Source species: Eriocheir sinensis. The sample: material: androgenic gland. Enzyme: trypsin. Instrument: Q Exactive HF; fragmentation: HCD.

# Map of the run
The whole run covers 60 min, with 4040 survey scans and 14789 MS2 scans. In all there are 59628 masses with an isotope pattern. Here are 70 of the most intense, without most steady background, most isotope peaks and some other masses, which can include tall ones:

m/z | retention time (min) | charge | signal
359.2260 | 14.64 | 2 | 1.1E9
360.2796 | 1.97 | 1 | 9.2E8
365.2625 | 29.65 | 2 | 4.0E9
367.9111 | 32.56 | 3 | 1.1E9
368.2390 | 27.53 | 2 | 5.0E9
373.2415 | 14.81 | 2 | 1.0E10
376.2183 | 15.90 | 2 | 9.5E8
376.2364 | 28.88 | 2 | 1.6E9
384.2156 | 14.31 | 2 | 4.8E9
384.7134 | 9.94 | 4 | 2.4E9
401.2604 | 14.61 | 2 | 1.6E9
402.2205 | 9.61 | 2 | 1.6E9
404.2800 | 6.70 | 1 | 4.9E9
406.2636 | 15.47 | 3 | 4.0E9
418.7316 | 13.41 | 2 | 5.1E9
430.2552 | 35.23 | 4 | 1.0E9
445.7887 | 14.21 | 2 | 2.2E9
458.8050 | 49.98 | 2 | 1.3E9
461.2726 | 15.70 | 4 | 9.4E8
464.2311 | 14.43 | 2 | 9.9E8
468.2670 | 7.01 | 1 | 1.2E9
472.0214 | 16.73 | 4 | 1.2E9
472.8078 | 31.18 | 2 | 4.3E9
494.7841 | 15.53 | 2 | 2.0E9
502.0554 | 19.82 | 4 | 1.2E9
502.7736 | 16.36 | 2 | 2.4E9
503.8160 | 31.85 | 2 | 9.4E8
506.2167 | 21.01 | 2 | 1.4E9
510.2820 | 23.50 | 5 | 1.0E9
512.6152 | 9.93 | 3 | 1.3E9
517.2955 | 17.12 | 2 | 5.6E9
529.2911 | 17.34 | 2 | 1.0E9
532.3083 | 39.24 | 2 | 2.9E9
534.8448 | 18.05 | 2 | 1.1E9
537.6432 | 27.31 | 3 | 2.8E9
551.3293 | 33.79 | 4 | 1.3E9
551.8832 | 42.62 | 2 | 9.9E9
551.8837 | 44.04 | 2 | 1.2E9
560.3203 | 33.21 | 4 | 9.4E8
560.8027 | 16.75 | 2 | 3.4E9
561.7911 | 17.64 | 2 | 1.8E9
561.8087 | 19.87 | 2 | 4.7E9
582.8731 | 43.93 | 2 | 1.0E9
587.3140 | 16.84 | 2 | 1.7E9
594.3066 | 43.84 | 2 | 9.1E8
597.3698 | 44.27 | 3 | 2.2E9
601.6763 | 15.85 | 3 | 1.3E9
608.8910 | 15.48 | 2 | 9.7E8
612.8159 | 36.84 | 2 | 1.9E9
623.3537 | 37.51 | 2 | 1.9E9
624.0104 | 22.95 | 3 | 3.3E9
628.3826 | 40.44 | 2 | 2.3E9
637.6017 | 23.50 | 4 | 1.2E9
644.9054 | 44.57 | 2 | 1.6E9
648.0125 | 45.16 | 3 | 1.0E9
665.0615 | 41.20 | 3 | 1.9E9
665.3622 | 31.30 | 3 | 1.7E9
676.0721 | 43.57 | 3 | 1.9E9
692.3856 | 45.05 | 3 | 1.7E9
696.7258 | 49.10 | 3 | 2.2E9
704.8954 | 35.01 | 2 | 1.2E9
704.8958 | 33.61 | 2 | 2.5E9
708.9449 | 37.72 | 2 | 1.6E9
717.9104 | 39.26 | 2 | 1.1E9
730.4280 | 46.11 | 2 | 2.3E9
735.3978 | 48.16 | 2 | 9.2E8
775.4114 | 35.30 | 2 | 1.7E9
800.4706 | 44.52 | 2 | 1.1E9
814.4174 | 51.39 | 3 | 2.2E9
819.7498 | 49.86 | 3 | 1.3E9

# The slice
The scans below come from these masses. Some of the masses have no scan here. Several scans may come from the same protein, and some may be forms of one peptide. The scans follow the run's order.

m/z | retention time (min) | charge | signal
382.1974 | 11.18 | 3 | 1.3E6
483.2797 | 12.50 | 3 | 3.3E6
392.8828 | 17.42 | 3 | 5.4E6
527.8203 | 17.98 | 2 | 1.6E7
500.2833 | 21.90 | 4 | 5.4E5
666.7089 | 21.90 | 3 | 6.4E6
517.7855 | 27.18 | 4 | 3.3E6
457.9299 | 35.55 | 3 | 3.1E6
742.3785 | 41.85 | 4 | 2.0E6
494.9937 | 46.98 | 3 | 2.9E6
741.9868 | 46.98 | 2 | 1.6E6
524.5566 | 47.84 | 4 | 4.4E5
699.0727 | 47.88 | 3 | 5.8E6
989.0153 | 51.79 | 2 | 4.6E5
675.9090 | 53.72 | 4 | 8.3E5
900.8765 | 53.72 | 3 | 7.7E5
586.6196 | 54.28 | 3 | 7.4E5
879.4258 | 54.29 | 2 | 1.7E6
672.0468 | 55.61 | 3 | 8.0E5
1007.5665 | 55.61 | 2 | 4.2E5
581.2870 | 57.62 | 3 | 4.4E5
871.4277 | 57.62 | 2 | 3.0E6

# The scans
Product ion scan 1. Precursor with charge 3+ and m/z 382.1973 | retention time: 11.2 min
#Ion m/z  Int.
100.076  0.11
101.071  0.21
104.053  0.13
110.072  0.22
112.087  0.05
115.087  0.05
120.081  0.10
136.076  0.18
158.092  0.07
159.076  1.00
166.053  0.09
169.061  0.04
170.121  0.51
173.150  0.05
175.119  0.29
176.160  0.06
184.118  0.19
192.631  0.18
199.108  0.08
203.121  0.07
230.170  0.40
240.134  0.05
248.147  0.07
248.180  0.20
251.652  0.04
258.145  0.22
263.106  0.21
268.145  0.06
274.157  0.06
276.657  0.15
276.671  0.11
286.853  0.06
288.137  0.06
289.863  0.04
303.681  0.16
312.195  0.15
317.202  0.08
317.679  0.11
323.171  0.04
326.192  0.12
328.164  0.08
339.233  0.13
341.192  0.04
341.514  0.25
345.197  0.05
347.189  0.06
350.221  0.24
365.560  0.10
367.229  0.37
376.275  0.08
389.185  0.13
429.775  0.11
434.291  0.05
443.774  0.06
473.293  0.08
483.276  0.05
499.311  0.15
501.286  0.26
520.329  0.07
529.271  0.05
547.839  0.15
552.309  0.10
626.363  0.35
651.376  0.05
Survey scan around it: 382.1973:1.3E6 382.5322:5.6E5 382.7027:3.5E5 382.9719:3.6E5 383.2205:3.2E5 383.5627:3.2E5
Call: [+229.1629]-HQGVMVGMG [0.80]
Annotation:
367.229,b1 +[+229.1629]-H
184.118,b1^2+
248.147,b2^2+ +Q
552.309,b3 +G
276.657,b3^2+
651.376,b4 +V
326.192,b4^2+
268.145,b3-NH3^2+
317.679,b4-NH3^2+
339.233,a1
101.071,Imm-Q
104.053,Imm-M
110.072,Imm-H
230.170,cleaved tag

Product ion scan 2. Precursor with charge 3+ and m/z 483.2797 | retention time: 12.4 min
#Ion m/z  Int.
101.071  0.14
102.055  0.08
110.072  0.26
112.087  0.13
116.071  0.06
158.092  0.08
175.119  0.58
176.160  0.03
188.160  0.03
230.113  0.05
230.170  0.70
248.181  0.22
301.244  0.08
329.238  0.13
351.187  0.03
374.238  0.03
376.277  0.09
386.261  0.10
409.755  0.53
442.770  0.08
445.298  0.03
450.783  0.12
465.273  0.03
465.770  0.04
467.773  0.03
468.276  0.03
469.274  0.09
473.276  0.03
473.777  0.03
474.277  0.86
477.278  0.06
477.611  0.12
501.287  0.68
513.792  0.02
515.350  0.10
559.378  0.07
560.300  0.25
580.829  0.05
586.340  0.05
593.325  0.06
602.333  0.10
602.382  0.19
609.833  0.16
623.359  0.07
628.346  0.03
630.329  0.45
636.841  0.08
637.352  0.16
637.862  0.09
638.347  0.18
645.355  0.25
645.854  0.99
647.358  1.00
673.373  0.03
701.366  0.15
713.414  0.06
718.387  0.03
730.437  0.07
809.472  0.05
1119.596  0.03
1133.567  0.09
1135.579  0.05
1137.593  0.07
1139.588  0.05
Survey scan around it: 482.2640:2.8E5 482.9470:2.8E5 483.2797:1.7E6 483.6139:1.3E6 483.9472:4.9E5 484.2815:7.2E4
Call: [+229.1629]-VGDEAQSK[+229.1629]R [0.99]
Annotation:
175.119,y1 +R
374.238,y4^2+ +QSK[+229.1629]
409.755,y5^2+ +A
474.277,y6^2+ +E
1119.596,y8 +GD
560.300,y8^2+
329.238,b1 +[+229.1629]-V
386.261,b2 +G
501.287,b3 +D
630.329,b4 +E
701.366,b5 +A
158.092,y1-NH3
515.350,y2-NH3
602.382,y3-NH3
730.437,y4-NH3
465.273,y6-H2O^2+
301.244,a1
602.333,a4
673.373,a5
477.278,parent-H2O^3+
445.298,SK[+229.1629] internal
101.071,Imm-Q
102.055,Imm-E
112.087,Imm-R-NH3
230.170,cleaved tag

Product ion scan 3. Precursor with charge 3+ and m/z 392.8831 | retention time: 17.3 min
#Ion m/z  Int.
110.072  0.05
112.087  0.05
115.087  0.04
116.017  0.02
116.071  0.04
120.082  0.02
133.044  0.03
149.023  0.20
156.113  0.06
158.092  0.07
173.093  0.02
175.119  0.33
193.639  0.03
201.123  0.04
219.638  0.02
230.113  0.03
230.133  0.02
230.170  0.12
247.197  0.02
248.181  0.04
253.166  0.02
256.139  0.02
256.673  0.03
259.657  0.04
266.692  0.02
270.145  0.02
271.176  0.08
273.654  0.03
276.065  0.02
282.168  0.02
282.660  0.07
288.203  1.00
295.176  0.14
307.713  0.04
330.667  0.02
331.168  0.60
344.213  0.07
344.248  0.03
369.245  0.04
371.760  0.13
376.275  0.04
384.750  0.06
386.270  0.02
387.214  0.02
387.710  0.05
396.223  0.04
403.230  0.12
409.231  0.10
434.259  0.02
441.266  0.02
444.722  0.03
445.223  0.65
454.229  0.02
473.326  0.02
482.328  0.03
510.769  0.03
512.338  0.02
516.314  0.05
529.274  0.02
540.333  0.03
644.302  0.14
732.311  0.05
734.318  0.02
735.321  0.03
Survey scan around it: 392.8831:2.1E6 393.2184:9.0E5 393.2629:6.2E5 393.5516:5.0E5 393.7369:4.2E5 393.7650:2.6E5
Call: [+229.1629]-RC[+57.0215]DIDIR [0.99]
Annotation:
175.119,y1 +R
288.203,y2 +I
403.230,y3 +D
516.314,y4 +I
386.270,b1 +[+229.1629]-R
193.639,b1^2+
273.654,b2^2+ +C[+57.0215]
331.168,b3^2+ +D
387.710,b4^2+ +I
445.223,b5^2+ +D
158.092,y1-NH3
271.176,y2-NH3
529.274,b2-NH3
644.302,b3-NH3
276.065,C[+57.0215]D internal
112.087,Imm-R-NH3
133.044,Imm-C(cam)
230.170,cleaved tag

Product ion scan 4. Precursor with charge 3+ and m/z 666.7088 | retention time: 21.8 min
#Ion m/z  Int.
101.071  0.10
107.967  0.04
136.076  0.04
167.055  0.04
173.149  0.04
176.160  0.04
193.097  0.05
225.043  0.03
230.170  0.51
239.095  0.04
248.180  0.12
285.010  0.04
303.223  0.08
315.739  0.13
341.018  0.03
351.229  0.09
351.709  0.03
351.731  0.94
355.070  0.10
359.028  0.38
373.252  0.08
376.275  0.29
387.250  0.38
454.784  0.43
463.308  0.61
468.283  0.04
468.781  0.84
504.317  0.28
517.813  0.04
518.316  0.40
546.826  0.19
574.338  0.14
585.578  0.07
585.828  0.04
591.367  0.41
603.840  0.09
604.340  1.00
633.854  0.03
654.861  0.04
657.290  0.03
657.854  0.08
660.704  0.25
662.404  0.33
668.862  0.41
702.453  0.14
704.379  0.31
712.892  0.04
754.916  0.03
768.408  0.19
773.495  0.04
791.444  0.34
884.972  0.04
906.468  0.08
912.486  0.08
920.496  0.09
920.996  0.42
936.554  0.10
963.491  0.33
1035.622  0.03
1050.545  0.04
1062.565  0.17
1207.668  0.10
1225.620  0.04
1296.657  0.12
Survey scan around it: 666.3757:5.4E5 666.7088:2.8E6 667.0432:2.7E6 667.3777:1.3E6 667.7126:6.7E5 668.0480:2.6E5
Call: [+229.1629]-K[+229.1629]DAYVGDEAQSK[+229.1629] [0.99]
Annotation:
376.275,y1 +K[+229.1629]
463.308,y2 +S
591.367,y3 +Q
662.404,y4 +A
791.444,y5 +E
906.468,y6 +D
963.491,y7 +G
1062.565,y8 +V
1225.620,y9 +Y
1296.657,y10 +A
702.453,b2 +[+229.1629]-K[+229.1629]D
351.731,b2^2+
773.495,b3 +A
387.250,b3^2+
936.554,b4 +Y
468.781,b4^2+
1035.622,b5 +V
518.316,b5^2+
546.826,b6^2+ +G
1207.668,b7 +D
604.340,b7^2+
668.862,b8^2+ +E
704.379,b9^2+ +A
768.408,b10^2+ +Q
574.338,y3-NH3
660.704,parent-H2O^3+
101.071,Imm-Q
136.076,Imm-Y
230.170,cleaved tag

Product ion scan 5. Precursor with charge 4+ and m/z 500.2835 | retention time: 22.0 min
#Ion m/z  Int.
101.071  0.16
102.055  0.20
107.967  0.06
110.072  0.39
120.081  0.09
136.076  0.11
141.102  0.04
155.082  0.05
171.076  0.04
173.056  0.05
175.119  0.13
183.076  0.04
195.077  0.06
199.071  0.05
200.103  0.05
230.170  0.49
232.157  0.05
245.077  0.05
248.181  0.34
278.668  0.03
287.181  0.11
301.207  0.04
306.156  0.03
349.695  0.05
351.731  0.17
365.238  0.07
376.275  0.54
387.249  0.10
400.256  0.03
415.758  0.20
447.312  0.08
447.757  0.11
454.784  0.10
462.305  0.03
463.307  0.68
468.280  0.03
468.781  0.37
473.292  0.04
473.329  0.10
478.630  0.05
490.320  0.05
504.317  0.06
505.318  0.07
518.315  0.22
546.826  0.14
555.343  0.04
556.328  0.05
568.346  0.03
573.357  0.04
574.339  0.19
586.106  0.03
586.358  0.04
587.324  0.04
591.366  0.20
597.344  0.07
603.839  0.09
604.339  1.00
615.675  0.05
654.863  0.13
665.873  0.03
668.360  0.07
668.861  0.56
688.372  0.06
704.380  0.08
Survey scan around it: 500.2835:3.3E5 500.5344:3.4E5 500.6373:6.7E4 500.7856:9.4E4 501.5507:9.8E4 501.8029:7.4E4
The same neutral mass as scan 4, in a different charge state and at about the same time. The peaks in common include that scan's b5^2+, b6^2+, b7^2+, b8^2+, b9^2+, y1, y2 and y3.
Call: [+229.1629]-K[+229.1629]DAYVGDEAQSK[+229.1629] [0.99]
Annotation:
376.275,y1 +K[+229.1629]
463.307,y2 +S
232.157,y2^2+
591.366,y3 +Q
351.731,b2^2+ +[+229.1629]-K[+229.1629]D
387.249,b3^2+ +A
468.781,b4^2+ +Y
518.315,b5^2+ +V
546.826,b6^2+ +G
604.339,b7^2+ +D
668.861,b8^2+ +E
704.380,b9^2+ +A
573.357,y3-H2O
574.339,y3-NH3
287.181,y3-H2O^2+
173.056,GD internal
200.103,AQ internal
245.077,DE internal
101.071,Imm-Q
102.055,Imm-E
136.076,Imm-Y
230.170,cleaved tag

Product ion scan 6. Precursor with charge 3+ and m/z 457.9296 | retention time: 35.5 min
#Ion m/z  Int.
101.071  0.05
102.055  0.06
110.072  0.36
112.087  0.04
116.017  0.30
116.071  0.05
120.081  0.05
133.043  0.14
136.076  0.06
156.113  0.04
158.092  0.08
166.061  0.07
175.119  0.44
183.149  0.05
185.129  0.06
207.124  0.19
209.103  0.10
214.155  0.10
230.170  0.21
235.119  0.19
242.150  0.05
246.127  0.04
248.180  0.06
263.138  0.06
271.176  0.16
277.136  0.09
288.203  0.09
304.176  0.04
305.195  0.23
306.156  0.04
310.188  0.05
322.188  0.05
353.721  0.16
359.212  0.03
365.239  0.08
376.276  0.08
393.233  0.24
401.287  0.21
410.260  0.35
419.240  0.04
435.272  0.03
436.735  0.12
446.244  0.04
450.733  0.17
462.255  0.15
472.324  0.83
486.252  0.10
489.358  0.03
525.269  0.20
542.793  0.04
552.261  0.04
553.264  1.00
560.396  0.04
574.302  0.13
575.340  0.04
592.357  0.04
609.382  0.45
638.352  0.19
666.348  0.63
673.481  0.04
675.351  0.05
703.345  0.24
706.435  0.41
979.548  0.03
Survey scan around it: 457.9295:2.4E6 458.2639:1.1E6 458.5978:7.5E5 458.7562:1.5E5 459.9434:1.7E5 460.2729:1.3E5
Call: [+229.1629]-YC[+57.0215]LPHAILR [0.99]
Annotation:
175.119,y1 +R
288.203,y2 +L
401.287,y3 +I
472.324,y4 +A
609.382,y5 +H
305.195,y5^2+
706.435,y6 +P
353.721,y6^2+
410.260,y7^2+ +L
979.548,y8 +C[+57.0215]
393.233,b1 +[+229.1629]-Y
553.264,b2 +C[+57.0215]
666.348,b3 +L
450.733,b5^2+ +PH
486.252,b6^2+ +A
542.793,b7^2+ +I
158.092,y1-NH3
271.176,y2-NH3
592.357,y5-NH3
365.239,a1
525.269,a2
638.352,a3
185.129,AI internal
207.124,PH-CO internal
209.103,HA internal
235.119,PH internal
306.156,PHA internal
322.188,HAI internal
419.240,LPHA internal
435.272,HAIL internal
110.072,Imm-H
112.087,Imm-R-NH3
133.043,Imm-C(cam)
136.076,Imm-Y
230.170,cleaved tag

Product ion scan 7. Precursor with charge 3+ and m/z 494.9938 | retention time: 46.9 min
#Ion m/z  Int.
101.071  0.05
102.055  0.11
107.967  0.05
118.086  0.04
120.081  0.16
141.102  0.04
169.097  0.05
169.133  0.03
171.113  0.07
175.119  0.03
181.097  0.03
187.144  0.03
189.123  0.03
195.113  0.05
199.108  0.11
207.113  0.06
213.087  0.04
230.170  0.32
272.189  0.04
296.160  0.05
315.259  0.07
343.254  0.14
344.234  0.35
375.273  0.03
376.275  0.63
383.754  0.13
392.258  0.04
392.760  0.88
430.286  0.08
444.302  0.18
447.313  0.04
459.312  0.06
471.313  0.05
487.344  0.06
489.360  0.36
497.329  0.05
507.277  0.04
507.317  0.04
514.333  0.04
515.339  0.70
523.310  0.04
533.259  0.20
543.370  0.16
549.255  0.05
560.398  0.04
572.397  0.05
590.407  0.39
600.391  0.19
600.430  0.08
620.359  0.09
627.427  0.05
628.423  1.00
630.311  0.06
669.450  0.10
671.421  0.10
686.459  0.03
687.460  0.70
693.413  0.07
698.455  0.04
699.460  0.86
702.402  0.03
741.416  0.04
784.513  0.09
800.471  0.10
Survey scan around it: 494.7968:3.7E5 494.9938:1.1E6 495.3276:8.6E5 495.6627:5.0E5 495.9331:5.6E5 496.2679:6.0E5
Call: [+229.1629]-ITALAPPTIK[+229.1629] [0.99]
Annotation:
376.275,y1 +K[+229.1629]
489.360,y2 +I
590.407,y3 +T
687.460,y4 +P
344.234,y4^2+
784.513,y5 +P
392.760,y5^2+
343.254,b1 +[+229.1629]-I
444.302,b2 +T
515.339,b3 +A
628.423,b4 +L
699.460,b5 +A
572.397,y3-H2O
669.450,y4-H2O
383.754,y5-H2O^2+
497.329,b3-H2O
315.259,a1
487.344,a3
600.430,a4
141.102,AP-CO internal
169.097,AP internal
171.113,PT-CO internal
181.097,PT-H2O internal
195.113,PP internal
199.108,PT internal
296.160,PPT internal
230.170,cleaved tag

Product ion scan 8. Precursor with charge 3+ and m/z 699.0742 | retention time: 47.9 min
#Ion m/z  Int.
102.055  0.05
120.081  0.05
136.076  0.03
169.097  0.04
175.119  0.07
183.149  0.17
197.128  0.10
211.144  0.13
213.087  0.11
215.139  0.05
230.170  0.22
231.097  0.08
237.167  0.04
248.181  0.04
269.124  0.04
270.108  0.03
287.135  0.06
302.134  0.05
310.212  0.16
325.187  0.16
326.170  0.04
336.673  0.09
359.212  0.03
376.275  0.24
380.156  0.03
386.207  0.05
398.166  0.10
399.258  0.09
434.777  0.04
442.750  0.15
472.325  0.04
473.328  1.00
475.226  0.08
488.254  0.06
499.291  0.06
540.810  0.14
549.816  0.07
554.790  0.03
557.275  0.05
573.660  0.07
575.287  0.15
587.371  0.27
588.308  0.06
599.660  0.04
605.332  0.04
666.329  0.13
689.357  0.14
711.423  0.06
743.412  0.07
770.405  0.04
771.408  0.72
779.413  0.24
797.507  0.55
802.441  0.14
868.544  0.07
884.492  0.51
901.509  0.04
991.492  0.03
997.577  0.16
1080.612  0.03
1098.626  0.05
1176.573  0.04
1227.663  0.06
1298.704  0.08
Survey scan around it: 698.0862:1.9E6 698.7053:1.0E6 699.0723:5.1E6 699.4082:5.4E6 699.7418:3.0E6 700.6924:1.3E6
Call: [+229.1629]-EESPVLLTEAPLNPK[+229.1629] [0.99]
Annotation:
376.275,y1 +K[+229.1629]
473.328,y2 +P
237.167,y2^2+
587.371,y3 +N
797.507,y5 +PL
399.258,y5^2+
868.544,y6 +A
434.777,y6^2+
549.816,y8^2+ +TE
359.212,b1 +[+229.1629]-E
488.254,b2 +E
575.287,b3 +S
771.408,b5 +PV
884.492,b6 +L
997.577,b7 +L
1098.626,b8 +T
1227.663,b9 +E
1298.704,b10 +A
540.810,y8-H2O^2+
557.275,b3-H2O
1080.612,b8-H2O
743.412,a5
169.097,AP internal
183.149,PL-CO internal
197.128,PV internal
211.144,PL internal
213.087,TE-H2O internal
215.139,LT internal
231.097,TE internal
302.134,TEA internal
310.212,PVL internal
325.187,PLN internal
102.055,Imm-E
230.170,cleaved tag

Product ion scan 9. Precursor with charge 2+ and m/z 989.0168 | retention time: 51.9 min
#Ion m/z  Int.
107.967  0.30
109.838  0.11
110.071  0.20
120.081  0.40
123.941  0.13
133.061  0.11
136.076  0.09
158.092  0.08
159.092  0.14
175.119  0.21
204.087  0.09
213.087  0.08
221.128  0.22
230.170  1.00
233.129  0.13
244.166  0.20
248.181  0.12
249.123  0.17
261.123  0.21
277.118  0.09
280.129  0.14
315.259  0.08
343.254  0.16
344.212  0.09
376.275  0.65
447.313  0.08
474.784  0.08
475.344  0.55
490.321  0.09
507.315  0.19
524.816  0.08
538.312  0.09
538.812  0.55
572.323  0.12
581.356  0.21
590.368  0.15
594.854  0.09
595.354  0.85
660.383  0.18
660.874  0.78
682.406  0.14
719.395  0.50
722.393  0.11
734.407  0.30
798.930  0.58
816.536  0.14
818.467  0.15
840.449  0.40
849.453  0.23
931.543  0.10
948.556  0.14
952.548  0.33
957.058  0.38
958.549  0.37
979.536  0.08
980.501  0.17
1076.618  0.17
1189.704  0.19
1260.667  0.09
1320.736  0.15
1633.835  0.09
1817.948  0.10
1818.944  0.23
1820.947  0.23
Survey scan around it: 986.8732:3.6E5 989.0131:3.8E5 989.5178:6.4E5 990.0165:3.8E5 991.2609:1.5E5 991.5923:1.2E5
Call: [+229.1629]-EK[+229.1629]MTQIMFETFN [0.99]
Annotation:
133.061,y1 +N
280.129,y2 +F
948.556,b4
1076.618,b5 +Q
1189.704,b6 +I
595.354,b6^2+
1320.736,b7 +M
660.874,b7^2+
734.407,b8^2+ +F
798.930,b9^2+ +E
849.453,b10^2+ +T
840.449,b10-H2O^2+
980.501,parent-NH3^2+
120.081,Imm-F
230.170,cleaved tag

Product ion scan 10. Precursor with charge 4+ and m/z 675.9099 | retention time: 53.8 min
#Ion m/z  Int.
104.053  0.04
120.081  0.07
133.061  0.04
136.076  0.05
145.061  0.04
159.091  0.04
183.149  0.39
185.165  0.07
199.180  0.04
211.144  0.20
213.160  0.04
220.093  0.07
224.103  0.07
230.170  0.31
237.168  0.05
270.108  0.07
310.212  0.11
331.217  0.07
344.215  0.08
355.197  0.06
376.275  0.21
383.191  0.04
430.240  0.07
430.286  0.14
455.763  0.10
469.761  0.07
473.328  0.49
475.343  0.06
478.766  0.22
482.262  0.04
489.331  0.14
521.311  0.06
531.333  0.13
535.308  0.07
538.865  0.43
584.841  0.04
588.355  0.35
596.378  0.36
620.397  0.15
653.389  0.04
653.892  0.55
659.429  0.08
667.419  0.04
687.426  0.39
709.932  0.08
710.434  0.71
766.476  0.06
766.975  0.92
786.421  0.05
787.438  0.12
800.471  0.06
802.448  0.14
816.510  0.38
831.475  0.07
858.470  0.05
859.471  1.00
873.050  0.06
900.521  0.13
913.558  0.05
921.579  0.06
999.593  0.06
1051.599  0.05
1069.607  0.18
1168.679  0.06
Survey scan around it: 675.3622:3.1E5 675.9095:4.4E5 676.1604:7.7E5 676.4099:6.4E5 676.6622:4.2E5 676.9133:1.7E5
Call: [+229.1629]-TVTGVN[+0.9840]GPLVILDDVK[+229.1629]FPK[+229.1629] [0.99]
Annotation:
376.275,y1 +K[+229.1629]
473.328,y2 +P
237.168,y2^2+
620.397,y3 +F
489.331,y4^2+ +K[+229.1629]
538.865,y5^2+ +V
596.378,y6^2+ +D
653.892,y7^2+ +D
710.434,y8^2+ +L
766.975,y9^2+ +I
816.510,y10^2+ +V
873.050,y11^2+ +L
921.579,y12^2+ +P
331.217,b1 +[+229.1629]-T
430.286,b2 +V
531.333,b3 +T
588.355,b4 +G
687.426,b5 +V
802.448,b6 +N[+0.9840]
859.471,b7 +G
1069.607,b9 +PL
1168.679,b10 +V
1051.599,b9-H2O
659.429,a5
831.475,a7
183.149,PL-CO internal
185.165,LV-CO internal
211.144,PL internal
213.160,LV internal
270.108,N[+0.9840]GP internal
310.212,PLV internal
383.191,N[+0.9840]GPL internal
120.081,Imm-F
230.170,cleaved tag

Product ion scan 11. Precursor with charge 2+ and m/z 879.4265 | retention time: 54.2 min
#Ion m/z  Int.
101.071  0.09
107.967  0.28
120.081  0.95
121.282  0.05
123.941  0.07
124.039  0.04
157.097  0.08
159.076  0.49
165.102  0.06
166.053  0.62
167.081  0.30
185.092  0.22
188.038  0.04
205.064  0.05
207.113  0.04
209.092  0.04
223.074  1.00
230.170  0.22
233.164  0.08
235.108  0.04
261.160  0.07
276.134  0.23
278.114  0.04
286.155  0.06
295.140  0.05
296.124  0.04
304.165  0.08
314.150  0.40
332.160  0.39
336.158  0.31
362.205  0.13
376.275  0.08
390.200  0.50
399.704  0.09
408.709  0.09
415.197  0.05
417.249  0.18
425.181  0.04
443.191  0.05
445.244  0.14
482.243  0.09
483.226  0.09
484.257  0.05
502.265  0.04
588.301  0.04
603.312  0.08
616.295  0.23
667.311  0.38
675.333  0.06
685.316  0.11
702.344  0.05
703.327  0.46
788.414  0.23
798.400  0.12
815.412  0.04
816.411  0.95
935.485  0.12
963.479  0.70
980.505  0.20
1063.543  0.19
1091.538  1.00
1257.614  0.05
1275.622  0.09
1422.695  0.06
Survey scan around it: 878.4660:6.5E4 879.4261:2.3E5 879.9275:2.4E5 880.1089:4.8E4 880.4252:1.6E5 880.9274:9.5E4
Call: [+229.1629]-C[+57.0215]PESLFQPSFLGM[+15.9949] [0.99]
Annotation:
166.053,y1 +M[+15.9949]
223.074,y2 +G
336.158,y3 +L
483.226,y4 +F
667.311,y6 +PS
390.200,b1 +[+229.1629]-C[+57.0215]
616.295,b3 +PE
703.327,b4 +S
816.411,b5 +L
963.479,b6 +F
1091.538,b7 +Q
1275.622,b9 +PS
1422.695,b10 +F
159.076,y2-CH4SO
205.064,y2-H2O
603.312,y6-CH4SO
685.316,b4-H2O
798.400,b5-H2O
1257.614,b9-H2O
362.205,a1
588.301,a3
675.333,a4
788.414,a5
935.485,a6
1063.543,a7
157.097,PS-CO internal
167.081,PS-H2O internal
185.092,PS internal
207.113,SF-CO internal
233.164,LF-CO internal
235.108,SF internal
261.160,LF internal
276.134,FQ internal
314.150,PSF-H2O internal
332.160,PSF internal
445.244,PSFL internal
502.265,PSFLG internal
702.344,PESLFQ internal
101.071,Imm-Q
120.081,Imm-F
230.170,cleaved tag

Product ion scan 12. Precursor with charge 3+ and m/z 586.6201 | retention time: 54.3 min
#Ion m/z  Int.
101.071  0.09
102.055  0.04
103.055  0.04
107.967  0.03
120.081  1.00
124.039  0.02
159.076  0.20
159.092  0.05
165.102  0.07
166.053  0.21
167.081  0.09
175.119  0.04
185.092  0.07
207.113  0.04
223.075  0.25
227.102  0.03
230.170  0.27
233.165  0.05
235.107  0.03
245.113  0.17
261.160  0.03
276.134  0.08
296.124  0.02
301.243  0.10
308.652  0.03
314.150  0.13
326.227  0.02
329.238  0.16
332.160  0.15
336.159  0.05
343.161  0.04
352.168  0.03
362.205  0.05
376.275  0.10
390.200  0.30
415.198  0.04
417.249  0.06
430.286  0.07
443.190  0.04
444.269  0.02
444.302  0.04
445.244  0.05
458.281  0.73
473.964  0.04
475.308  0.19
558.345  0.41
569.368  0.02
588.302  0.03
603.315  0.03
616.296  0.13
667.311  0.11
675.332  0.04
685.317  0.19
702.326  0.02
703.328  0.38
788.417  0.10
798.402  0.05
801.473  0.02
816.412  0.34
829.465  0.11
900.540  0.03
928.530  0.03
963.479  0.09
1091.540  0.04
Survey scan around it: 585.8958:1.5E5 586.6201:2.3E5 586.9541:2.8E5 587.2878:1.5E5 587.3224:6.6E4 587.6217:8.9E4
The same neutral mass as scan 11, in a different charge state and at about the same time. The peaks in common include that scan's b4, b5, b6, b7, y1, y2, y3 and y6.
Call: [+229.1629]-C[+57.0215]PESLFQPSFLGM[+15.9949] [0.99]
Annotation:
166.053,y1 +M[+15.9949]
223.075,y2 +G
336.159,y3 +L
667.311,y6 +PSF
390.200,b1 +[+229.1629]-C[+57.0215]
616.296,b3 +PE
703.328,b4 +S
816.412,b5 +L
963.479,b6 +F
1091.540,b7 +Q
159.076,y2-CH4SO
603.315,y6-CH4SO
685.317,b4-H2O
798.402,b5-H2O
362.205,a1
588.302,a3
675.332,a4
788.417,a5
167.081,PS-H2O internal
185.092,PS internal
207.113,SF-CO internal
227.102,PE internal
233.165,LF-CO internal
235.107,SF internal
261.160,LF internal
276.134,FQ internal
314.150,PSF-H2O internal
332.160,PSF internal
445.244,PSFL internal
101.071,Imm-Q
102.055,Imm-E
120.081,Imm-F
230.170,cleaved tag

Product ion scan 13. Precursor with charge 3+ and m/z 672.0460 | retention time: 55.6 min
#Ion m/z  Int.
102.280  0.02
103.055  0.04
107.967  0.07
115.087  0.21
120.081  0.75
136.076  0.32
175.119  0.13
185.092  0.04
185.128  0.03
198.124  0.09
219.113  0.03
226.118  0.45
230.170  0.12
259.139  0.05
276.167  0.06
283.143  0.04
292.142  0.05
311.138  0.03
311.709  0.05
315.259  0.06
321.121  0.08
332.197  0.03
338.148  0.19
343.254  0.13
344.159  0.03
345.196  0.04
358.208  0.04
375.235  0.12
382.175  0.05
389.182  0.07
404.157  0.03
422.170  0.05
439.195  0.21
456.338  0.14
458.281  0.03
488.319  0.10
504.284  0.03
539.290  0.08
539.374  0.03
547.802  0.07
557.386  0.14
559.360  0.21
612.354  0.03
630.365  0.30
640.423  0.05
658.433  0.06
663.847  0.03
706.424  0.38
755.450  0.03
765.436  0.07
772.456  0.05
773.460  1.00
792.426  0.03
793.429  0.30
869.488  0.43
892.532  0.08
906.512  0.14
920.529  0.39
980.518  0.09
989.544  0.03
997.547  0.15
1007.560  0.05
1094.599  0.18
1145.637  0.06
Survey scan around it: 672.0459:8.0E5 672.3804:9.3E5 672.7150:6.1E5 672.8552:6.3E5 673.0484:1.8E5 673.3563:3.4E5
Call: [+229.1629]-DLTAYLTK[+229.1629]IMTER at M+1 [0.85]
Annotation:
175.119,y1 +R
345.196,b1 +[+229.1629]-D
458.281,b2 +L
630.365,b4 +TA
793.429,b5 +Y
906.512,b6 +L
1007.560,b7 +T
612.354,b4-H2O
989.544,b7-H2O
765.436,a5
136.076,Imm-Y
230.170,cleaved tag

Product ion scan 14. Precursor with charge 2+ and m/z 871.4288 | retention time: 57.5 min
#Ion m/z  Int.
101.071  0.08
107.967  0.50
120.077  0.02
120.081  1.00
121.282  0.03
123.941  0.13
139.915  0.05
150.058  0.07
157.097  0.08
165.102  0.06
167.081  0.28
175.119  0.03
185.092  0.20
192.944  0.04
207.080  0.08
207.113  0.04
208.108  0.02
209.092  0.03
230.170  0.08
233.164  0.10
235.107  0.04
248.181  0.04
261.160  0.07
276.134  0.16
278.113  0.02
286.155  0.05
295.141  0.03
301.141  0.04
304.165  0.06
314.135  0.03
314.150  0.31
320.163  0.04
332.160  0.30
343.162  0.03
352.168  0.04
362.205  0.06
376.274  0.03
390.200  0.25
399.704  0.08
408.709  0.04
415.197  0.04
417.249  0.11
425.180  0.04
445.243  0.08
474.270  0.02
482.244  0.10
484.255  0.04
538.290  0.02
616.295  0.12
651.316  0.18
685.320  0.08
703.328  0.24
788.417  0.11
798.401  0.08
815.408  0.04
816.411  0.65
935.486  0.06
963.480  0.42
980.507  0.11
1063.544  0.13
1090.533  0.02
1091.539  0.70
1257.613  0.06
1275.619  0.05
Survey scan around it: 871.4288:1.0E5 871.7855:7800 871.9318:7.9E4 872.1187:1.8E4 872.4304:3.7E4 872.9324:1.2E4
Relative to scan 11, the neutral mass is about 16.00 Da lighter. Recurring here: scan 11's b1, b3, b4, b5, b6, b7 and b9. Moved by the same mass: scan 11's y1 to 150.058, y2 to 207.080, y3 to 320.163, y6 to 651.316.
Call: [+229.1629]-C[+57.0215]PESLFQPSFLGM [0.99]
Annotation:
150.058,y1 +M
207.080,y2 +G
320.163,y3 +L
651.316,y6 +PSF
390.200,b1 +[+229.1629]-C[+57.0215]
616.295,b3 +PE
703.328,b4 +S
816.411,b5 +L
963.480,b6 +F
1091.539,b7 +Q
1275.619,b9 +PS
685.320,b4-H2O
798.401,b5-H2O
1257.613,b9-H2O
362.205,a1
788.417,a5
935.486,a6
1063.544,a7
157.097,PS-CO internal
167.081,PS-H2O internal
185.092,PS internal
207.113,SF-CO internal
233.164,LF-CO internal
235.107,SF internal
261.160,LF internal
276.134,FQ internal
314.135,PES internal
314.150,PSF-H2O internal
332.160,PSF internal
445.243,PSFL internal
101.071,Imm-Q
120.081,Imm-F
230.170,cleaved tag

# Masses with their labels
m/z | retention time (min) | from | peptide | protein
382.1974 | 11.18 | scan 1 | [+229.1629]-HQGVMVGMG (uncertain) | ActSK1, if the peptide is right
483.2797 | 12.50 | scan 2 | [+229.1629]-VGDEAQSK[+229.1629]R | ActSK1
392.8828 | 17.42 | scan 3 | [+229.1629]-RC[+57.0215]DIDIR | ActSK1
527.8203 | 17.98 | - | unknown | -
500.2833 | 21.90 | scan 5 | [+229.1629]-K[+229.1629]DAYVGDEAQSK[+229.1629] | ActSK1
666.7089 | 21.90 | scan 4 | [+229.1629]-K[+229.1629]DAYVGDEAQSK[+229.1629] | ActSK1
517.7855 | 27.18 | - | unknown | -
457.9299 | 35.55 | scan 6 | [+229.1629]-YC[+57.0215]LPHAILR | ActSK1
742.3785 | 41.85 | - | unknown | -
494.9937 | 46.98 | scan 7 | [+229.1629]-ITALAPPTIK[+229.1629] | ActSK1
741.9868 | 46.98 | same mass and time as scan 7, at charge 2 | [+229.1629]-ITALAPPTIK[+229.1629] | ActSK1
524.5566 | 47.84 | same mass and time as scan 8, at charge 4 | [+229.1629]-EESPVLLTEAPLNPK[+229.1629] | ActSK1
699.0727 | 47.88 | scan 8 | [+229.1629]-EESPVLLTEAPLNPK[+229.1629] | ActSK1
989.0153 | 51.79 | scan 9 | [+229.1629]-EK[+229.1629]MTQIMFETFN | a variant or close relative of ActSK1
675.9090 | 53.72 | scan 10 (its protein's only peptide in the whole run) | [+229.1629]-TVTGVN[+0.9840]GPLVILDDVK[+229.1629]FPK[+229.1629] | VATB (rests on one peptide)
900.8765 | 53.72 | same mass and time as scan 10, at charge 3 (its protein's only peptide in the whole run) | [+229.1629]-TVTGVN[+0.9840]GPLVILDDVK[+229.1629]FPK[+229.1629] | VATB (rests on one peptide)
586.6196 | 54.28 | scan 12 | [+229.1629]-C[+57.0215]PESLFQPSFLGM[+15.9949] | ActSK1
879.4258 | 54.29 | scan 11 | [+229.1629]-C[+57.0215]PESLFQPSFLGM[+15.9949] | ActSK1
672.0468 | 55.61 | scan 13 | [+229.1629]-DLTAYLTK[+229.1629]IMTER at M+1 | ActSK1
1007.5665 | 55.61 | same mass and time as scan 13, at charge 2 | [+229.1629]-DLTAYLTK[+229.1629]IMTER at M+1 | ActSK1
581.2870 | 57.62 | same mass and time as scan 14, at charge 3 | [+229.1629]-C[+57.0215]PESLFQPSFLGM | ActSK1
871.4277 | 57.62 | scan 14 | [+229.1629]-C[+57.0215]PESLFQPSFLGM | ActSK1

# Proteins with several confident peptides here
- Scans 2, 3, 4, 5, 6, 7, 8, 9, 11, 12, 13 and 14: 9 peptides of Skeletal muscle actin 1 (ActSK1, A0A0B5J9E4, Eriocheir sinensis) or of its close relatives. Scan 1 may belong here too.